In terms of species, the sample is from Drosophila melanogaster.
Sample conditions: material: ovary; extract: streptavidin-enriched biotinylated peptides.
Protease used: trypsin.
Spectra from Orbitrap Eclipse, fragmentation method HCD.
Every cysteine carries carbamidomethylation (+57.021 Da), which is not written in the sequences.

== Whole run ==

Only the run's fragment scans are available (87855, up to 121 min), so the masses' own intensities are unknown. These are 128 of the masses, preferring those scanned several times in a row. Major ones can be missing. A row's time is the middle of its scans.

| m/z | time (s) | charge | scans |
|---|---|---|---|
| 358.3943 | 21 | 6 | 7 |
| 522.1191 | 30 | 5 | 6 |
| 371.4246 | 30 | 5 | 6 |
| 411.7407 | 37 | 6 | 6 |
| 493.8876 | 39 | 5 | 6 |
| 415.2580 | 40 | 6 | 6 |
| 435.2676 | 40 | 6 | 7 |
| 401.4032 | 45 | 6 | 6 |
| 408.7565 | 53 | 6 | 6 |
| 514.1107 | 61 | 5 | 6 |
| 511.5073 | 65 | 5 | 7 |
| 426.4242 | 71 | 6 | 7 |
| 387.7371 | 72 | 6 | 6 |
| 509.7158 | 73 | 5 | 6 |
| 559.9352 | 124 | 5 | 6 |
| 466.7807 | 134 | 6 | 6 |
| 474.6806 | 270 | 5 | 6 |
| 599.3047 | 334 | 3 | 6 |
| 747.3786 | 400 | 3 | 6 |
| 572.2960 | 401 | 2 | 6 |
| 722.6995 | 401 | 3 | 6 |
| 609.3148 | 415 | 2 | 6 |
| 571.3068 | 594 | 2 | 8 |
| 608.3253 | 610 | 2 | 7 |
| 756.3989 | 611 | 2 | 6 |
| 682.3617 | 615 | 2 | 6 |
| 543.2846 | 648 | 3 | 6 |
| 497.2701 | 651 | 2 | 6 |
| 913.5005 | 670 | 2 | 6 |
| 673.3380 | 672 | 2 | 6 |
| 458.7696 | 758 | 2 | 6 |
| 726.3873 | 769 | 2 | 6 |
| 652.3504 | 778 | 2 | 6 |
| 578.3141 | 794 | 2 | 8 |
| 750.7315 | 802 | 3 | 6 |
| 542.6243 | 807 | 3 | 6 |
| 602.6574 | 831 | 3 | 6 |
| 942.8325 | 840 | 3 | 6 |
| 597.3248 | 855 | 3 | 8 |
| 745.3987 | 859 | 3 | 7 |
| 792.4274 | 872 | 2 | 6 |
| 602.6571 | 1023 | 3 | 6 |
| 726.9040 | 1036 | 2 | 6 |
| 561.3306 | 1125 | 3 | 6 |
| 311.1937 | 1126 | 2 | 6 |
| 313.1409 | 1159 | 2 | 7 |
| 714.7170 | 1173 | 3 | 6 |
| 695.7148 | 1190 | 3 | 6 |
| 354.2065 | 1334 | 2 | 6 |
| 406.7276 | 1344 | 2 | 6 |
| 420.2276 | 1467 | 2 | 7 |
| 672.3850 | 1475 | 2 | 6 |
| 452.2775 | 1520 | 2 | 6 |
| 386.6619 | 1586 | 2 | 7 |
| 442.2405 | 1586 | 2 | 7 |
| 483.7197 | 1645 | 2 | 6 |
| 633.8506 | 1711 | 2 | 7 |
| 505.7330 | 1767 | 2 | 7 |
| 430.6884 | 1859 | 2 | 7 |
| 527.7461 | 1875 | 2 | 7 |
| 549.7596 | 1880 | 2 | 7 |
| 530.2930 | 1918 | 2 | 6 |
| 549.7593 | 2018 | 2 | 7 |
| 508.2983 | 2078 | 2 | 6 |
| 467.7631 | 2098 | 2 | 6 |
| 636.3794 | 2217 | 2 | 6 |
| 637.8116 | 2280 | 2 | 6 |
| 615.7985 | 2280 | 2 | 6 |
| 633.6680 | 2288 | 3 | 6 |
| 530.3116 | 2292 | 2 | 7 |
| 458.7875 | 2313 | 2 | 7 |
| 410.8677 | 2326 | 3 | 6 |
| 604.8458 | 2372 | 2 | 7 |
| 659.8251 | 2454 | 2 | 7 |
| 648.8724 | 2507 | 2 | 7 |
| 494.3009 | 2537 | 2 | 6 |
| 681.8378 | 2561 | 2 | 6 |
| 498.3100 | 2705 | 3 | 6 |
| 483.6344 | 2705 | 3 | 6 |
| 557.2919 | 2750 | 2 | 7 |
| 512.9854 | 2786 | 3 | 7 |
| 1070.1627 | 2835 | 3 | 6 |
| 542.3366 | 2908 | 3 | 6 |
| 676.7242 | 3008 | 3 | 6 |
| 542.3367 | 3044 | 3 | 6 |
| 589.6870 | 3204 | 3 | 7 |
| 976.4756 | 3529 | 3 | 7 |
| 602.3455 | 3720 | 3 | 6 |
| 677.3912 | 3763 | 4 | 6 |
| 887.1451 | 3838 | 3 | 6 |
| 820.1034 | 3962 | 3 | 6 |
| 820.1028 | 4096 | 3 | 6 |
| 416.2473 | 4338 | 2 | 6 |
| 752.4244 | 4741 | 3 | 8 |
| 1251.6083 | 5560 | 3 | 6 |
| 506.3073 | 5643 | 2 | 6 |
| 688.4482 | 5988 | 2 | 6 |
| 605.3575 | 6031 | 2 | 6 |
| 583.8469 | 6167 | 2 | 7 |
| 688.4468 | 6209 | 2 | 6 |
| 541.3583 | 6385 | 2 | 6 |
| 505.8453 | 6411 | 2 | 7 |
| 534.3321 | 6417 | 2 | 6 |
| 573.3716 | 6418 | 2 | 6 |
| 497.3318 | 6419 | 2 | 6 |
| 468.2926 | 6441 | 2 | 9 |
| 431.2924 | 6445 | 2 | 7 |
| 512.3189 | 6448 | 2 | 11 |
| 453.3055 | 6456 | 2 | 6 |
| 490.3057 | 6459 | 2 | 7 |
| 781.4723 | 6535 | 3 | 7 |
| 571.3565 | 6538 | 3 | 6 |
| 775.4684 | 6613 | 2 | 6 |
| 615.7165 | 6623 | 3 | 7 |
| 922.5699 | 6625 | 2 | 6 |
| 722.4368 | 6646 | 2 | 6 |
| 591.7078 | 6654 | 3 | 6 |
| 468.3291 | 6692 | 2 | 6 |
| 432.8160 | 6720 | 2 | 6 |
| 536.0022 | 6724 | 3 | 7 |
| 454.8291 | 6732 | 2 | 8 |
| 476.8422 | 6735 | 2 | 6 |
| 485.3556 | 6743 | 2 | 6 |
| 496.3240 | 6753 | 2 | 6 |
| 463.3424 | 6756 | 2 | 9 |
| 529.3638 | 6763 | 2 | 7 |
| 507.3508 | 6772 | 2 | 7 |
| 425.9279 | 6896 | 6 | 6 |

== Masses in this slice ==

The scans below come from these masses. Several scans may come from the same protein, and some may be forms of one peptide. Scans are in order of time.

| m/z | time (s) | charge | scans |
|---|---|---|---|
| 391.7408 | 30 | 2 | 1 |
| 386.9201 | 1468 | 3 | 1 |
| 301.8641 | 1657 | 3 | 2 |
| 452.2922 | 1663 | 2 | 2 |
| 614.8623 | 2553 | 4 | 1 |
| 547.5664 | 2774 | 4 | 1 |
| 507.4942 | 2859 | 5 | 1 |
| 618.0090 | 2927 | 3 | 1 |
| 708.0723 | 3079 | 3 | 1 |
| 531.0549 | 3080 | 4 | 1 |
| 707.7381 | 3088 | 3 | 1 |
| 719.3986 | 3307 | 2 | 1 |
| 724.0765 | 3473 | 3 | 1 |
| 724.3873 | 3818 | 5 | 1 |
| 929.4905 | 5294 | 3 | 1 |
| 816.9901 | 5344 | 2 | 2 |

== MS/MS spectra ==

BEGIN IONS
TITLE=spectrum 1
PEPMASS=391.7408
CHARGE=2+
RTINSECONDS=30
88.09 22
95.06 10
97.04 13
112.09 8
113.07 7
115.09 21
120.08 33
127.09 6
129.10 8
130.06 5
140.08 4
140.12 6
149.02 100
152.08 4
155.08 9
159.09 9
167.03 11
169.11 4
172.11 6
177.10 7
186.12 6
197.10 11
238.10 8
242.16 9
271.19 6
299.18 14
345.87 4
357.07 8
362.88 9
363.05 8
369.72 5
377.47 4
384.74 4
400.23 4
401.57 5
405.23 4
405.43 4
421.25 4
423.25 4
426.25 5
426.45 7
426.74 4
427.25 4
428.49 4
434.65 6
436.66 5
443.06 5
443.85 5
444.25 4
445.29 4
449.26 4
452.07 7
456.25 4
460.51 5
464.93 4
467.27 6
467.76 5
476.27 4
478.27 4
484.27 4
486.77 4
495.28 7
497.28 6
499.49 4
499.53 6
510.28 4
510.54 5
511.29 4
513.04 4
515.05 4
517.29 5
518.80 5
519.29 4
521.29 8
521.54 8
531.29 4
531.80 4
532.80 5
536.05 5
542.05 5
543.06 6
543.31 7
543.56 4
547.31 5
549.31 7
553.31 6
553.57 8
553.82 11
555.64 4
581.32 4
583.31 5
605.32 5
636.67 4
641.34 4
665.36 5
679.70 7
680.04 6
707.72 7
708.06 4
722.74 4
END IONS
Sequence: unknown

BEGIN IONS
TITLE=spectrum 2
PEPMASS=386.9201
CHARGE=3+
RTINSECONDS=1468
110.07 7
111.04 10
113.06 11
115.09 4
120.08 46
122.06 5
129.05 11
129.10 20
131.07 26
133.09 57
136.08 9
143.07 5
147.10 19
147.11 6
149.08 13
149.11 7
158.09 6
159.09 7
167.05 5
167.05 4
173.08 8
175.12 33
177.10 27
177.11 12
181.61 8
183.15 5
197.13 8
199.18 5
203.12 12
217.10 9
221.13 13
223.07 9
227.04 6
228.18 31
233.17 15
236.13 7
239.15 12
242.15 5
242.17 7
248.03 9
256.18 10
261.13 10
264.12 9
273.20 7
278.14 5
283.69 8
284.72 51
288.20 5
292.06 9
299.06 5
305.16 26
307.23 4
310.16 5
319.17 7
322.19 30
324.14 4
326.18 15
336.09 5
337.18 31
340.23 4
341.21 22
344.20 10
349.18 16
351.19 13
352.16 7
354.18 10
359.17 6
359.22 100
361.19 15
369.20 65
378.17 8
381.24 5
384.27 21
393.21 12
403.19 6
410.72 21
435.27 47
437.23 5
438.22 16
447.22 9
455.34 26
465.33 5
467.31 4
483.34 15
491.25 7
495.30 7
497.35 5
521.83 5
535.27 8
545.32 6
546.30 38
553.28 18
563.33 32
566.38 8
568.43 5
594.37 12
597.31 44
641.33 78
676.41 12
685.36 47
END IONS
Sequence: VRKVLQLFR
Probability: 99%
Explained peaks: b2-NH3++ 120.08 | y1-NH3+ 158.09 | y1+ 175.12 | b4-H2O++ 233.17 | b2-NH3+ 239.15 | b4++ 242.17 | b2+ 256.18 | y2-NH3+ 305.16 | y2+ 322.19 | prec-NH3+++ 381.24 | b3+ 384.27 | y3+ 435.27 | a4+ 455.34 | b4-H2O+ 465.33 | b4+ 483.34 | internal RKVL 497.35 | y8-NH3++ 521.83 | y4-H2O+ 545.32 | y4-NH3+ 546.30 | y4+ 563.33 | y5+ 676.41

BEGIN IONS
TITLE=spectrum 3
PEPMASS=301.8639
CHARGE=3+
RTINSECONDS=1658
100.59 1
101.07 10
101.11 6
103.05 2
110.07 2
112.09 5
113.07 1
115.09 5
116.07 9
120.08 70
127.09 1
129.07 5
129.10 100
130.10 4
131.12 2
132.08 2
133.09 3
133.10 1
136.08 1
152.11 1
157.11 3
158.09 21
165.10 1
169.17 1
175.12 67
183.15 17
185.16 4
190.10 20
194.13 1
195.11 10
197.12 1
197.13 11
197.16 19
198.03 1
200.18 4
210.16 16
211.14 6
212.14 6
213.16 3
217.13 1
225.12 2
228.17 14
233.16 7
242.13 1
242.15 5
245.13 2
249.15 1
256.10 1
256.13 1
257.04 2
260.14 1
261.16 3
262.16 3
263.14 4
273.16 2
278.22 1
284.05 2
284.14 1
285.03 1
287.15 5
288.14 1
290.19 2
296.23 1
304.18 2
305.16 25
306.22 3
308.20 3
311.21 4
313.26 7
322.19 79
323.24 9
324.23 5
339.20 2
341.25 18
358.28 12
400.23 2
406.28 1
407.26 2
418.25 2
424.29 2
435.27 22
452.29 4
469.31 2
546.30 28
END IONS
Relative to scan 2, the neutral mass is about 255.17 Da lighter. Shared peaks include that scan's y1+, y2+ and y3+. Shifted by that mass: that scan's b4+ to 228.17 (b2+ here).
Sequence: KVLQLFR
Probability: 99%
Explained peaks: immonium Q 101.07 | a1+ 101.11 | immonium R-NH3 112.09 | immonium F 120.08 | y1-H2O+ 157.11 | y1-NH3+ 158.09 | y1+ 175.12 | internal VL-CO 185.16 | a2+ 200.18 | b2-H2O+ 210.16 | b2-NH3+ 211.14 | internal VL 213.16 | b2+ 228.17 | internal LF-CO 233.16 | internal LQ 242.15 | internal LF 261.16 | y2-H2O+ 304.18 | y2-NH3+ 305.16 | a3+ 313.26 | y2+ 322.19 | b3-H2O+ 323.24 | b3-NH3+ 324.23 | b3+ 341.25 | y3-NH3+ 418.25 | y3+ 435.27 | b4-NH3+ 452.29 | b4+ 469.31 | y4-NH3+ 546.30

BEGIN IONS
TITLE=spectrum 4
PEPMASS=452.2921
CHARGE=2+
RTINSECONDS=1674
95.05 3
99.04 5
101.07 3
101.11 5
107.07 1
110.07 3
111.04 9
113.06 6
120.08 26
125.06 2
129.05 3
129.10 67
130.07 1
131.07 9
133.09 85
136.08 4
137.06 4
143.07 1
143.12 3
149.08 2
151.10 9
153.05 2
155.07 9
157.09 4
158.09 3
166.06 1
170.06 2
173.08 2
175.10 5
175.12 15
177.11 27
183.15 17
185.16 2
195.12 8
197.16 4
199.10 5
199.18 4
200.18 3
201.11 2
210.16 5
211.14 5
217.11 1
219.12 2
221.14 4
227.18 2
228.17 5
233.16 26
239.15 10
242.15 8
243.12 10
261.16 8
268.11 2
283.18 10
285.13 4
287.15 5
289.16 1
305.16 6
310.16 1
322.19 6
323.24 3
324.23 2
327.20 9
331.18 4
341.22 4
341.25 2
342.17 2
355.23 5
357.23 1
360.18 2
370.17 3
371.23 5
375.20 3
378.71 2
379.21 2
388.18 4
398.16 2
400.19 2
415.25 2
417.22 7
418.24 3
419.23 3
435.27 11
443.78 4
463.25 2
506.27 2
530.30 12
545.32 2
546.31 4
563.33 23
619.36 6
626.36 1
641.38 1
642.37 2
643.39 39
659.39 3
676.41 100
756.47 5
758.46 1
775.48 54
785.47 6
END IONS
The same neutral mass as scan 3, in a different charge state and at about the same time. Recurring here: that scan's b2+, b3+, y1+, y2+ and y3+.
Sequence: KVLQLFR
Probability: 99%
Explained peaks: immonium Q 101.07 | a1+ 101.11 | immonium F 120.08 | y1-NH3+ 158.09 | y1+ 175.12 | a2+ 200.18 | b2-H2O+ 210.16 | b2-NH3+ 211.14 | b2+ 228.17 | y2-NH3+ 305.16 | y2+ 322.19 | b3-H2O+ 323.24 | b3-NH3+ 324.23 | internal VLQ 341.22 | b3+ 341.25 | internal LQL 355.23 | y3-NH3+ 418.24 | y3+ 435.27 | prec-NH3++ 443.78 | y4-H2O+ 545.32 | y4-NH3+ 546.31 | y4+ 563.33 | y5-NH3+ 659.39 | y5+ 676.41 | y6-NH3+ 758.46 | y6+ 775.48

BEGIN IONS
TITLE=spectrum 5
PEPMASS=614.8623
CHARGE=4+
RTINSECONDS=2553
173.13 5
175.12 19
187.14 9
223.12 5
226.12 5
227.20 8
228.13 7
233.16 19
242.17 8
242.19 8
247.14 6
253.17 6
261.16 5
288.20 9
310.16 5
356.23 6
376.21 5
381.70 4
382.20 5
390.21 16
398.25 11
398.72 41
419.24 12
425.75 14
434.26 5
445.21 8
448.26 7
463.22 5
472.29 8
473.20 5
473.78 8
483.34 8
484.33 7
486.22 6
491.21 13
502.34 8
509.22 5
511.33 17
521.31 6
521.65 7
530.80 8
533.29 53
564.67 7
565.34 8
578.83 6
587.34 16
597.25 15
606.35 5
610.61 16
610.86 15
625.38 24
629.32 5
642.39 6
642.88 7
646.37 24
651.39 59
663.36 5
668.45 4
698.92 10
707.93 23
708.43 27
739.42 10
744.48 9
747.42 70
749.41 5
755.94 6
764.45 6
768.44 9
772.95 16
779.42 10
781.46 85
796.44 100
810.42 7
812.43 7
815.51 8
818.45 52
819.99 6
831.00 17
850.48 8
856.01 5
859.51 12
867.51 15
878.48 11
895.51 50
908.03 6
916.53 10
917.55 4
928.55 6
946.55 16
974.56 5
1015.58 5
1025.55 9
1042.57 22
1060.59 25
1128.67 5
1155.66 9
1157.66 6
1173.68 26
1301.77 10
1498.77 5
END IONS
Sequence: LRQINNGVFIKLNKATINMLR
Probability: 99%
Explained peaks: y1+ 175.12 | internal IN 228.13 | internal FI-CO 233.16 | internal IK 242.19 | internal VF 247.14 | b2-NH3+ 253.17 | internal FI 261.16 | y2+ 288.20 | internal KLN 356.23 | b7-NH3++ 390.21 | b3+ 398.25 | b7++ 398.72 | y3+ 419.24 | b8++ 448.26 | y12+++ 472.29 | y8++ 473.78 | a4+ 483.34 | internal KLNK 484.33 | internal FIKL 502.34 | b4+ 511.33 | y13+++ 521.31 | y13+++ isotope 521.65 | y9++ 530.80 | y4+ 533.29 | y10++ 587.34 | prec-NH3++++ 610.61 | prec-NH3++++ isotope 610.86 | b5+ 625.38 | y11-NH3++ 642.88 | y5+ 646.37 | y11++ 651.39 | b12++ 698.92 | y12++ 707.93 | y12++ isotope 708.43 | b6+ 739.42 | y6+ 747.42 | b13++ 755.94 | a7+ 768.44 | y13-NH3++ 772.95 | b7-NH3+ 779.42 | y13++ 781.46 | b7+ 796.44 | y7+ 818.45 | b14++ 819.99 | y14++ 831.00 | y15++ 859.51 | a8+ 867.51 | b8-NH3+ 878.48 | b8+ 895.51 | y16++ 916.53 | y8+ 946.55 | b9-NH3+ 1025.55 | b9+ 1042.57 | y9+ 1060.59 | b10+ 1155.66 | y10+ 1173.68 | y11+ 1301.77

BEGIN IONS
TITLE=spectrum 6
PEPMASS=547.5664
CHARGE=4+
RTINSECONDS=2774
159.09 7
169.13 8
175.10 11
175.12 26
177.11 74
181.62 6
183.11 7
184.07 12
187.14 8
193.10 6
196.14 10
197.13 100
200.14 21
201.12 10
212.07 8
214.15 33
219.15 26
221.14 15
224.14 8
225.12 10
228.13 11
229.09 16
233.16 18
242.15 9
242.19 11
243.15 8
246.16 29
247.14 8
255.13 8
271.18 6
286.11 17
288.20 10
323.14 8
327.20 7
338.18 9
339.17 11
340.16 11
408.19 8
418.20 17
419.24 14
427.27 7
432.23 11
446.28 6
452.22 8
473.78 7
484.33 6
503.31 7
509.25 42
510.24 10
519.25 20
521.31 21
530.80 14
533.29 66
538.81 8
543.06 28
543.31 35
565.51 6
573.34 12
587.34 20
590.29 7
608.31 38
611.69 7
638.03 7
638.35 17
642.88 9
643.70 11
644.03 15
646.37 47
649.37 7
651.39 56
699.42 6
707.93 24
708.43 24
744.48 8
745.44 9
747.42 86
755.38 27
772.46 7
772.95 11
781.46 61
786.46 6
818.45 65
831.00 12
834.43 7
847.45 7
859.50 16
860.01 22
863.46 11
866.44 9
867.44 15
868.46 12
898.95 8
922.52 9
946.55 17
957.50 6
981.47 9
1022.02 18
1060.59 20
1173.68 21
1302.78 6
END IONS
Against scan 5, the neutral mass is about 269.18 Da lighter. Shared peaks include scan 5's y9++, y10+, y10++, y11++, y12++, y13++, y13+++ and y14++. Moved by the same mass: scan 5's b4+ to 242.15 (b2+ here).
Sequence: QINNGVFIKLNKATINMLR
Probability: 99%
Explained peaks: y1+ 175.12 | internal KA 200.14 | a2+ 214.15 | internal VF-CO 219.15 | b2-H2O+ 224.14 | b2-NH3+ 225.12 | internal IN 228.13 | internal NN 229.09 | b2+ 242.15 | internal IK 242.19 | internal NK 243.15 | internal VF 247.14 | y2-NH3+ 271.18 | internal NNG 286.11 | y2+ 288.20 | b3-H2O+ 338.18 | b3-NH3+ 339.17 | internal NGVF 418.20 | y3+ 419.24 | internal LNKA 427.27 | b4-H2O+ 452.22 | y8++ 473.78 | b5-H2O+ 509.25 | y13+++ 521.31 | y9++ 530.80 | y4+ 533.29 | prec-H2O++++ 543.06 | prec-NH3++++ 543.31 | y15+++ 573.34 | y10++ 587.34 | b6-H2O+ 608.31 | y11-NH3++ 642.88 | y5+ 646.37 | y17+++ 649.37 | y11++ 651.39 | y12-NH3++ 699.42 | y12++ 707.93 | y12++ isotope 708.43 | y6+ 747.42 | b7-H2O+ 755.38 | y13-H2O++ 772.46 | y13-NH3++ 772.95 | y13++ 781.46 | y7+ 818.45 | y14++ 831.00 | y8+ 946.55 | y9+ 1060.59 | y10+ 1173.68

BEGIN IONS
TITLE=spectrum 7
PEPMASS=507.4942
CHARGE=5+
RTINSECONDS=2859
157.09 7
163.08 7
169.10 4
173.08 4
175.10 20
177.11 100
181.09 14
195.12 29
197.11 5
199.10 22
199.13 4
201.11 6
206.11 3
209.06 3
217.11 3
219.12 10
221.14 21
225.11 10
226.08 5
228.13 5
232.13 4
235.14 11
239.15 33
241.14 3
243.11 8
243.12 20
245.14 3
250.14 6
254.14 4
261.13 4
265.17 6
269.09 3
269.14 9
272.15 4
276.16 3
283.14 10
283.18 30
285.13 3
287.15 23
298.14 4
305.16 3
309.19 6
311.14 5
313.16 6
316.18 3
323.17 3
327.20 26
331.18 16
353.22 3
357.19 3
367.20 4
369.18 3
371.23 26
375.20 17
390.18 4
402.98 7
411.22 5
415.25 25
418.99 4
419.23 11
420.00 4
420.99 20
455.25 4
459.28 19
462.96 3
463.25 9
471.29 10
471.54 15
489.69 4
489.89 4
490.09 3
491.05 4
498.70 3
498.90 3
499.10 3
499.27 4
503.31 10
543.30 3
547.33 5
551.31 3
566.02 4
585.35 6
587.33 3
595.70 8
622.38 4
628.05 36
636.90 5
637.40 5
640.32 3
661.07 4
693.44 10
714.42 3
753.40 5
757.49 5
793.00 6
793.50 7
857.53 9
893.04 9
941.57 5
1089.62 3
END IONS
Sequence: NQFYVPAEAKLAFVVRIRGINK
Probability: 90%
Explained peaks: b2-NH3+ 226.08 | b2+ 243.11 | b3+ 390.18 | y16+++ 595.70 | y17+++ 628.05 | y11++ 636.90 | y11++ isotope 637.40 | y18+++ 661.07 | y12++ 693.44 | y13++ 757.49 | y14++ 793.00 | y14++ isotope 793.50 | y15++ 857.53 | y16++ 893.04 | y17++ 941.57

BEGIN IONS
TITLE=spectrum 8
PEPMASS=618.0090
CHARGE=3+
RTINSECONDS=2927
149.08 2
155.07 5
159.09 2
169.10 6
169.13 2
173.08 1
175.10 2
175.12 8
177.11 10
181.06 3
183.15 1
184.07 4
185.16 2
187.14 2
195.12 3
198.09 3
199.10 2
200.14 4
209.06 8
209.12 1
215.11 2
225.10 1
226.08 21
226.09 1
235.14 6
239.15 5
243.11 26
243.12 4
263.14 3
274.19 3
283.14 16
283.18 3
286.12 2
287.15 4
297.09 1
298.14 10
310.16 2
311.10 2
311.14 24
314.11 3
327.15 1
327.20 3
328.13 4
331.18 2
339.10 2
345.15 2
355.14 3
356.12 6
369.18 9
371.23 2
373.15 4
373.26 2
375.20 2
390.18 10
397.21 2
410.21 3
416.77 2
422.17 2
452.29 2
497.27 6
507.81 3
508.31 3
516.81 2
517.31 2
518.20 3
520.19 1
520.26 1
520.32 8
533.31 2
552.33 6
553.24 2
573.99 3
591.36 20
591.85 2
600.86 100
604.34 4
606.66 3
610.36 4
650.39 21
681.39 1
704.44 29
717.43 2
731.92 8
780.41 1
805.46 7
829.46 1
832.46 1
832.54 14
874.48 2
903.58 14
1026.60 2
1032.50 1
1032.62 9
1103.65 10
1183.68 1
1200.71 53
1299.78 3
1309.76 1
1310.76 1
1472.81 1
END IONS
Against scan 7, the neutral mass is about 681.43 Da lighter. Shared peaks include that scan's b2+ and b3+. Shifted by that mass, divided by the ion's charge: scan 7's y13++ to 416.77 (y7++ here), y14++ to 452.29 (y8++ here), y15++ to 516.81 (y9++ here), y16++ to 552.33 (y10++ here), y17++ to 600.86 (y11++ here).
Sequence: NQFYVPAEAKLAFVVR
Probability: 99%
Explained peaks: internal PA 169.10 | y1+ 175.12 | internal AK 200.14 | a2+ 215.11 | b2-H2O+ 225.10 | b2-NH3+ 226.08 | internal YV-CO 235.14 | b2+ 243.11 | internal YV 263.14 | y2+ 274.19 | internal FY-CO 283.14 | internal PAE 298.14 | internal FY 311.14 | internal PAEA 369.18 | b3-NH3+ 373.15 | y3+ 373.26 | b3+ 390.18 | internal VPAE 397.21 | internal FYV 410.21 | y7++ 416.77 | y8++ 452.29 | internal PAEAK 497.27 | y9-H2O++ 507.81 | y9-H2O++ isotope 508.31 | y9++ 516.81 | y4+ 520.32 | y10++ 552.33 | b4+ 553.24 | y5+ 591.36 | y11-H2O++ 591.85 | y11++ 600.86 | internal PAEAKL 610.36 | y12++ 650.39 | y6+ 704.44 | y13++ 731.92 | y14++ 805.46 | y7+ 832.54 | y8+ 903.58 | y9+ 1032.62 | y10+ 1103.65 | y11-NH3+ 1183.68 | y11+ 1200.71 | y12+ 1299.78

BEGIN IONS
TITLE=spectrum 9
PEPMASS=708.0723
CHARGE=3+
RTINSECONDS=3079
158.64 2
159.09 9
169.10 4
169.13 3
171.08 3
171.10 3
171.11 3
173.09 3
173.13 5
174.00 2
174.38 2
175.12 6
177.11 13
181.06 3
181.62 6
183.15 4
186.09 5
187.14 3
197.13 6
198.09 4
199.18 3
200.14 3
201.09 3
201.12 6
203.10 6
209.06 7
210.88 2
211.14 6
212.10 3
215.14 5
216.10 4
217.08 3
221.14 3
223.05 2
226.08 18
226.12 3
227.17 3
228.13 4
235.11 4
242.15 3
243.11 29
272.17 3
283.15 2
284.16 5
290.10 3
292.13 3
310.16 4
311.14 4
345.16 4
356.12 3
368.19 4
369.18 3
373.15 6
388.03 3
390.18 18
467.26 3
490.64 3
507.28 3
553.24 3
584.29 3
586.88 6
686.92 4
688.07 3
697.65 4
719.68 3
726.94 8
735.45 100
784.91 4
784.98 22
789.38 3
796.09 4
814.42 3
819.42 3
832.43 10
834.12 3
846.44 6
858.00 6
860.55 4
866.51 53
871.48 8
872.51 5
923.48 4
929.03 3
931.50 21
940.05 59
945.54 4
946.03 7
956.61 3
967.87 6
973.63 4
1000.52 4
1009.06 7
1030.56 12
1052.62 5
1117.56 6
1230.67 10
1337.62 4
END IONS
Sequence: NQFYVPAEAKLAFVVRIR via the M+1 peak
Probability: 99%
Explained peaks: internal PA 169.10 | internal VP-CO 169.13 | internal AE-CO 173.09 | y1+ 175.12 | internal VP 197.13 | internal AK 200.14 | internal AE 201.09 | b2-NH3+ 226.08 | b2+ 243.11 | internal FY-CO 283.15 | internal FY 311.14 | internal PAEA 369.18 | b3-NH3+ 373.15 | b3+ 390.18 | b4+ 553.24 | y10++ 586.88 | y12++ 686.92 | y13-NH3++ 726.94 | y13++ 735.45 | y14++ 784.98 | y15-NH3++ 858.00 | y7+ 860.55 | y15++ 866.51 | y16++ 940.05 | y8-NH3+ 956.61 | y8+ 973.63

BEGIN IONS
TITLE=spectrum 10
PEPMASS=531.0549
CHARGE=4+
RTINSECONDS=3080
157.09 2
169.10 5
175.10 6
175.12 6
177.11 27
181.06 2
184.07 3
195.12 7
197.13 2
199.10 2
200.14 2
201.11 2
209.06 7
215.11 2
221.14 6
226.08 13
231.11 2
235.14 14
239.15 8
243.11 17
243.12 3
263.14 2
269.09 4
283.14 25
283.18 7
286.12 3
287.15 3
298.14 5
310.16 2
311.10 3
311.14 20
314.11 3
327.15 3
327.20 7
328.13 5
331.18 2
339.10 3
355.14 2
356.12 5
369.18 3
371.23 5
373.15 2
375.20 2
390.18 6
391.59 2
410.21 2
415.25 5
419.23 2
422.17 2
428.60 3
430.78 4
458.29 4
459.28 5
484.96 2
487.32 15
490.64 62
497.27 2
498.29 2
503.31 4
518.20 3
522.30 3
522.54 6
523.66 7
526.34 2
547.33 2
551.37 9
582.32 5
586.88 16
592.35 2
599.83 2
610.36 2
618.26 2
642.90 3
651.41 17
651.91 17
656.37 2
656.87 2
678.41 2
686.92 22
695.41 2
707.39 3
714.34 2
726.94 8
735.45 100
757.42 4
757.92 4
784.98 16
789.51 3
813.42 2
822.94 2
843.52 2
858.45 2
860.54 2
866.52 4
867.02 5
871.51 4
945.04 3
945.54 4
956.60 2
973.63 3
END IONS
Compared with scan 8, this peptide measures about 269.19 Da heavier. The peaks in common include scan 8's b2+, b3+ and y1+. Moved by the same mass, divided by the ion's charge: that scan's y4+ to 789.51 (y6+ here), y5+ to 860.54 (y7+ here), y6+ to 973.63 (y8+ here), y7++ to 551.37 (y9++ here), y8++ to 586.88 (y10++ here).
Sequence: NQFYVPAEAKLAFVVRIR
Probability: 99%
Explained peaks: internal PA 169.10 | y1+ 175.12 | internal VP 197.13 | internal AK 200.14 | a2+ 215.11 | b2-NH3+ 226.08 | internal YV-CO 235.14 | b2+ 243.11 | internal YV 263.14 | internal FY-CO 283.14 | internal PAE 298.14 | internal FY 311.14 | internal PAEA 369.18 | b3-NH3+ 373.15 | b3+ 390.18 | y10+++ 391.59 | internal FYV 410.21 | y7++ 430.78 | y12+++ 458.29 | y8++ 487.32 | y13+++ 490.64 | internal PAEAK 497.27 | y14+++ 523.66 | y4-NH3+ 526.34 | y9++ 551.37 | y10++ 586.88 | internal PAEAKL 610.36 | y11-NH3++ 642.90 | y11++ 651.41 | y11++ isotope 651.91 | y12-NH3++ 678.41 | y12++ 686.92 | y13-NH3++ 726.94 | y13++ 735.45 | y14++ 784.98 | y6+ 789.51 | y7-NH3+ 843.52 | y7+ 860.54 | y15++ 866.52 | y15++ isotope 867.02 | y8-NH3+ 956.60 | y8+ 973.63
Another precursor seems to contribute: NKEPLIQIAMTTLGSKIVNKCHR/5 at m/z 531.10, with b5+ 582.32 | b6+ 695.41 | y5+ 714.34 | y6+ 813.42

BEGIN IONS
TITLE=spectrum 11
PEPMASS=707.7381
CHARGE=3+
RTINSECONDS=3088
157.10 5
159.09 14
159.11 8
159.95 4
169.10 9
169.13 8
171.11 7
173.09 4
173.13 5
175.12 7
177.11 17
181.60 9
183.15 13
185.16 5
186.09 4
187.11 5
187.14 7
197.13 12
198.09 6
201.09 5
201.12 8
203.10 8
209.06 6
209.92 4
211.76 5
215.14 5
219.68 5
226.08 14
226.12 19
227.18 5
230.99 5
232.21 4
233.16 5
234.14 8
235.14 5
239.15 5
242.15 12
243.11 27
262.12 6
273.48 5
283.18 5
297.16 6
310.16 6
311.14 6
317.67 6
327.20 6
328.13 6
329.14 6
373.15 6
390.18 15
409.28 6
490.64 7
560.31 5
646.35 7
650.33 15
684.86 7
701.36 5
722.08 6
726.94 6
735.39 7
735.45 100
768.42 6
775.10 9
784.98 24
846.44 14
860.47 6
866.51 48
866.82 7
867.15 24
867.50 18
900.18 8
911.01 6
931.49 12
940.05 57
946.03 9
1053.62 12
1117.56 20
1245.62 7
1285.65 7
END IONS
The same neutral mass as scan 10, in a different charge state and at about the same time. Shared peaks include that scan's b2+, b3+, y1+, y13++, y14++ and y15++.
Sequence: NQFYVPAEAKLAFVVRIR
Probability: 90%
Explained peaks: y1+ 175.12 | b2-NH3+ 226.08 | b2+ 243.11 | b3-NH3+ 373.15 | b3+ 390.18 | y13-NH3++ 726.94 | y13++ 735.45 | y14++ 784.98 | y15++ 866.51 | y16++ 940.05

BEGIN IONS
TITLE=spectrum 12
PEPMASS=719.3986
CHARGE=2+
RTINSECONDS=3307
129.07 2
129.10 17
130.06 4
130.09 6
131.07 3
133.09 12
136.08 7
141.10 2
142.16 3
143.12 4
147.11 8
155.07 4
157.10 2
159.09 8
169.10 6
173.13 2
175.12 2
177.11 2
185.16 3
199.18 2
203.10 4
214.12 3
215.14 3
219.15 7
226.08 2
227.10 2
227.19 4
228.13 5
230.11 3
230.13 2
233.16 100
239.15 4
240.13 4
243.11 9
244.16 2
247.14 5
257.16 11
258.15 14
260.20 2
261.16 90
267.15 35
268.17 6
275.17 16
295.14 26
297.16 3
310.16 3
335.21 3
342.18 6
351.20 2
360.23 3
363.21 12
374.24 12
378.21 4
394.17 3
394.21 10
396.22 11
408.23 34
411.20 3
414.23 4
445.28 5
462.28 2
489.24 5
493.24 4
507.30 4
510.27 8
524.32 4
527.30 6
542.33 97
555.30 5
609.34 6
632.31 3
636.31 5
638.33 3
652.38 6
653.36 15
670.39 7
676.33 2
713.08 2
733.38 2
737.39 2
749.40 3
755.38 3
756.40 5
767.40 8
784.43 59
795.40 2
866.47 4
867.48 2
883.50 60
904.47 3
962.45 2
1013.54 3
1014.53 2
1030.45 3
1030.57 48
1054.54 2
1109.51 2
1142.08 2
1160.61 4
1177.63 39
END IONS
Sequence: FLFFVNQPAVQK
Probability: 99%
Explained peaks: y1-H2O+ 129.10 | y1-NH3+ 130.09 | internal PA-CO 141.10 | y1+ 147.11 | internal PA 169.10 | internal VN 214.12 | internal FV-CO 219.15 | internal VQ 228.13 | a2+ 233.16 | internal NQ 243.11 | internal FV 247.14 | y2-H2O+ 257.16 | y2-NH3+ 258.15 | b2+ 261.16 | internal FF-CO 267.15 | internal PAV 268.17 | y2+ 275.17 | internal FF 295.14 | internal QPA 297.16 | internal VNQ 342.18 | y3+ 374.24 | internal FFV 394.21 | internal QPAV 396.22 | b3+ 408.23 | internal NQPA 411.20 | y4+ 445.28 | internal FVNQ 489.24 | internal LFFV 507.30 | a4+ 527.30 | y5+ 542.33 | b4+ 555.30 | y6-NH3+ 653.36 | y6+ 670.39 | y7-NH3+ 767.40 | y7+ 784.43 | y8-NH3+ 866.47 | y8+ 883.50 | y9-NH3+ 1013.54 | y9+ 1030.57 | y10-NH3+ 1160.61 | y10+ 1177.63

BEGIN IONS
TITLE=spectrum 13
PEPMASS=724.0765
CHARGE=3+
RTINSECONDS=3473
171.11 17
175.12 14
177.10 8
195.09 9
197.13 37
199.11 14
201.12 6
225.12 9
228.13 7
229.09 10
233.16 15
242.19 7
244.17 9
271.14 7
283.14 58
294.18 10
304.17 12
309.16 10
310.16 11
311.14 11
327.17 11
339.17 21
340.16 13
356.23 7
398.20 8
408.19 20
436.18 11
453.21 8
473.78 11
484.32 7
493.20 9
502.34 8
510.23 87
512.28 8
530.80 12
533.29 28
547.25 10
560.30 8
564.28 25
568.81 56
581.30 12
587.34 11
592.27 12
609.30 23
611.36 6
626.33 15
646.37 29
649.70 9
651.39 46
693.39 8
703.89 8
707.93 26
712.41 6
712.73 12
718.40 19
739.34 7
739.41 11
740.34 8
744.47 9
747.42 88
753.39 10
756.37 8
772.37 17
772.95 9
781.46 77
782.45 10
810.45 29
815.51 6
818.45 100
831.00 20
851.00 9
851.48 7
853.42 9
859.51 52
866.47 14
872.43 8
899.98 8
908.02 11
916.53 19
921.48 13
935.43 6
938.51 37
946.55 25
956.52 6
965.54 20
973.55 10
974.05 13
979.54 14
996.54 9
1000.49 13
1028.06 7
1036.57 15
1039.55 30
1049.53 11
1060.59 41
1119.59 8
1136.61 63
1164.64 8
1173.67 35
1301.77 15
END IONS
Relative to scan 6, the neutral mass is about 17.03 Da lighter. Shared peaks include that scan's y9+, y9++, y10+, y10++, y11++, y12++, y13++ and y14++. Moved by the same mass: scan 6's b2+ to 225.12.
Sequence: [Gln->pyro-Glu]-QINNGVFIKLNKATINMLR
Probability: 99%
Explained peaks: y1+ 175.12 | a2+ 197.13 | b2+ 225.12 | internal IN 228.13 | internal NN 229.09 | internal IK 242.19 | internal NGV 271.14 | internal GVF 304.17 | b3+ 339.17 | internal KLN 356.23 | b4-NH3+ 436.18 | b4+ 453.21 | y8++ 473.78 | internal KLNK 484.32 | b5-NH3+ 493.20 | internal FIKL 502.34 | b5+ 510.23 | y9++ 530.80 | y4+ 533.29 | a6+ 581.30 | y10++ 587.34 | b6-NH3+ 592.27 | b6+ 609.30 | y16+++ 611.36 | y5+ 646.37 | y11++ 651.39 | b13-NH3++ 703.89 | y12++ 707.93 | b13++ 712.41 | prec-NH3+++ 718.40 | b7-NH3+ 739.34 | y6+ 747.42 | b7+ 756.37 | y13-NH3++ 772.95 | y13++ 781.46 | y7+ 818.45 | y14++ 831.00 | y15-NH3++ 851.00 | y15++ 859.51 | y16-NH3++ 908.02 | y16++ 916.53 | y8+ 946.55 | y17++ 973.55 | y17++ isotope 974.05 | b9-H2O+ 979.54 | y9+ 1060.59 | y10+ 1173.67 | y11+ 1301.77

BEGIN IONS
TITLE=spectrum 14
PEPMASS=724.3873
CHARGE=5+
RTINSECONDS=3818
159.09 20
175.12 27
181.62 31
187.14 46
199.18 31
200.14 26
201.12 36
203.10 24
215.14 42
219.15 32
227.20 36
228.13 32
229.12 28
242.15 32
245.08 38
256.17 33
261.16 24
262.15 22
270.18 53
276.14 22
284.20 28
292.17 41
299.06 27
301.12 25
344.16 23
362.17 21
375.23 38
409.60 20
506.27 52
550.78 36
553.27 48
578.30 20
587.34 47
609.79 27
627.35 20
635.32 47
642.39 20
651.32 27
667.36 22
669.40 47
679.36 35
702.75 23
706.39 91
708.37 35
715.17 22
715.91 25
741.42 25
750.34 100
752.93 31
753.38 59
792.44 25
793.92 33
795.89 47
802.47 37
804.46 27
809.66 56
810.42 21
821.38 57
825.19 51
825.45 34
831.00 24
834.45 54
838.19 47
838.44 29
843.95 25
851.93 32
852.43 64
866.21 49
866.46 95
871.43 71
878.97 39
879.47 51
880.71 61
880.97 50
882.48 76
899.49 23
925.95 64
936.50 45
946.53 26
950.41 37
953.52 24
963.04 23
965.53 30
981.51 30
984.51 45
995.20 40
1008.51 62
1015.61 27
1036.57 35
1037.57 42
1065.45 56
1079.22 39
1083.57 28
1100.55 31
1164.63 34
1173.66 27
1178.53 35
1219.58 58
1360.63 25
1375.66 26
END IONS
Sequence: VGLIDETANNKEEAIEKCVAFIGTFAKVNPLAR
Probability: 90%
Explained peaks: y1+ 175.12 | b3+ 270.18 | b11++ 578.30 | y11++ 587.34 | b6+ 627.35 | y6+ 669.40 | y14++ 752.93 | y15++ 802.47 | y16++ 882.48 | y17++ 946.53 | y9+ 1015.61 | y29+++ 1079.22 | y11+ 1173.66 | b25++ 1375.66
Another precursor seems to contribute: AALLNQYYALAFQGTLIM[Oxidation]R/3 at m/z 725.05, with b3+ 256.17 | y6+ 706.39 | y7+ 834.45 | b9+ 1008.51

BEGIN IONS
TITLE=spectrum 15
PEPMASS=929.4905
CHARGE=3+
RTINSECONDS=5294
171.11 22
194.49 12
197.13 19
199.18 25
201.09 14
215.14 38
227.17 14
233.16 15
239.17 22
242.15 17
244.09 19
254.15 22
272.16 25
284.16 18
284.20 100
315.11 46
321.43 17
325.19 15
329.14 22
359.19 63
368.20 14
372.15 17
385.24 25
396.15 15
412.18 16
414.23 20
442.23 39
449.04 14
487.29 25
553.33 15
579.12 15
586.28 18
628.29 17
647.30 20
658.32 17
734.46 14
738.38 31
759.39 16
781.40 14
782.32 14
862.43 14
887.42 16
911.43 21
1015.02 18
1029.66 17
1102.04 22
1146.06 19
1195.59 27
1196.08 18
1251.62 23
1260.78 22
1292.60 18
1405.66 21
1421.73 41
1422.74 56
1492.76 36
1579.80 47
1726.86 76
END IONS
Sequence: GLILTSSSSTIFSAGLDILEMYKPDK
Probability: 90%
Explained peaks: b2+ 171.11 | internal AGL 242.15 | b3+ 284.20 | y3+ 359.19 | y4+ 487.29 | y13-NH3++ 738.38 | y6+ 781.40 | y22++ 1195.59 | y10+ 1251.62 | y12+ 1421.73 | b15+ 1422.74 | y13+ 1492.76 | y14+ 1579.80 | y15+ 1726.86

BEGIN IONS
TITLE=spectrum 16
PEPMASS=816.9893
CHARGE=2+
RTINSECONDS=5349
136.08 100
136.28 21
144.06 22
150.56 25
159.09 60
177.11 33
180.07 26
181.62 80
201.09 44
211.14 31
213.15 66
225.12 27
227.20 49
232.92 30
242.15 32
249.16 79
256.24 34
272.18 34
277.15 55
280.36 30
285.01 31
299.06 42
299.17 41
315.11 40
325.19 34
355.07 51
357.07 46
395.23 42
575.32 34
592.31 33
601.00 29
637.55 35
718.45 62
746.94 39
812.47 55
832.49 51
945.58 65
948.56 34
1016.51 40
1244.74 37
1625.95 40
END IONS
Sequence: YLLNALLNPLITFK
Probability: 90%
Explained peaks: immonium Y 136.08 | a2+ 249.16 | b2+ 277.15 | internal LNA 299.17 | internal LNP 325.19 | y3+ 395.23 | b5+ 575.32 | y6+ 718.45 | y7+ 832.49 | y8+ 945.58

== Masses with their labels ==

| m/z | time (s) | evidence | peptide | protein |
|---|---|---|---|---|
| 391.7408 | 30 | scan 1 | unknown | - |
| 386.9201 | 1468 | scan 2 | VRKVLQLFR | RpL7 |
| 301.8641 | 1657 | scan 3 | KVLQLFR | RpL7 |
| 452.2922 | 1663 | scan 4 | KVLQLFR | RpL7 |
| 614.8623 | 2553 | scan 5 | LRQINNGVFIKLNKATINMLR | RpL7 |
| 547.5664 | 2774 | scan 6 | QINNGVFIKLNKATINMLR | RpL7 |
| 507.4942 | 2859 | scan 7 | NQFYVPAEAKLAFVVRIRGINK | RpL7 |
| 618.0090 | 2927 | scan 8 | NQFYVPAEAKLAFVVR | RpL7 |
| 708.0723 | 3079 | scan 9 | NQFYVPAEAKLAFVVRIR via the M+1 peak | RpL7 |
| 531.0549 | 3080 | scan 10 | NQFYVPAEAKLAFVVRIR | RpL7 |
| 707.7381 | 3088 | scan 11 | NQFYVPAEAKLAFVVRIR | RpL7 |
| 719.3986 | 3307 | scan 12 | FLFFVNQPAVQK | Enoyl-CoA delta isomerase 1, mitochondrial (Q9VL68) |
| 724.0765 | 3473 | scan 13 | [Gln->pyro-Glu]-QINNGVFIKLNKATINMLR | RpL7 |
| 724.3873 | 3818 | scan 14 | VGLIDETANNKEEAIEKCVAFIGTFAKVNPLAR | Enoyl-CoA delta isomerase 1, mitochondrial (Q9VL68) |
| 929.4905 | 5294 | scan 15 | GLILTSSSSTIFSAGLDILEMYKPDK | Enoyl-CoA delta isomerase 1, mitochondrial (Q9VL68) |
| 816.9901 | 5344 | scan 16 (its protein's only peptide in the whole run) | YLLNALLNPLITFK | wfs1 (rests on one peptide) |

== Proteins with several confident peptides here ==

- Scans 2, 3, 4, 5, 6, 7, 8, 9, 10, 11 and 13: 7 peptides of Large ribosomal subunit protein uL30 (RpL7, P32100). These scans cover residues 82-103 and 108-137 of its 252 residues.
- Scans 12, 14 and 15: 3 peptides of Enoyl-CoA delta isomerase 1, mitochondrial (Dmel\CG4598, Q9VL68). These scans cover residues 71-96, 196-228 and 254-265 of its 281 residues.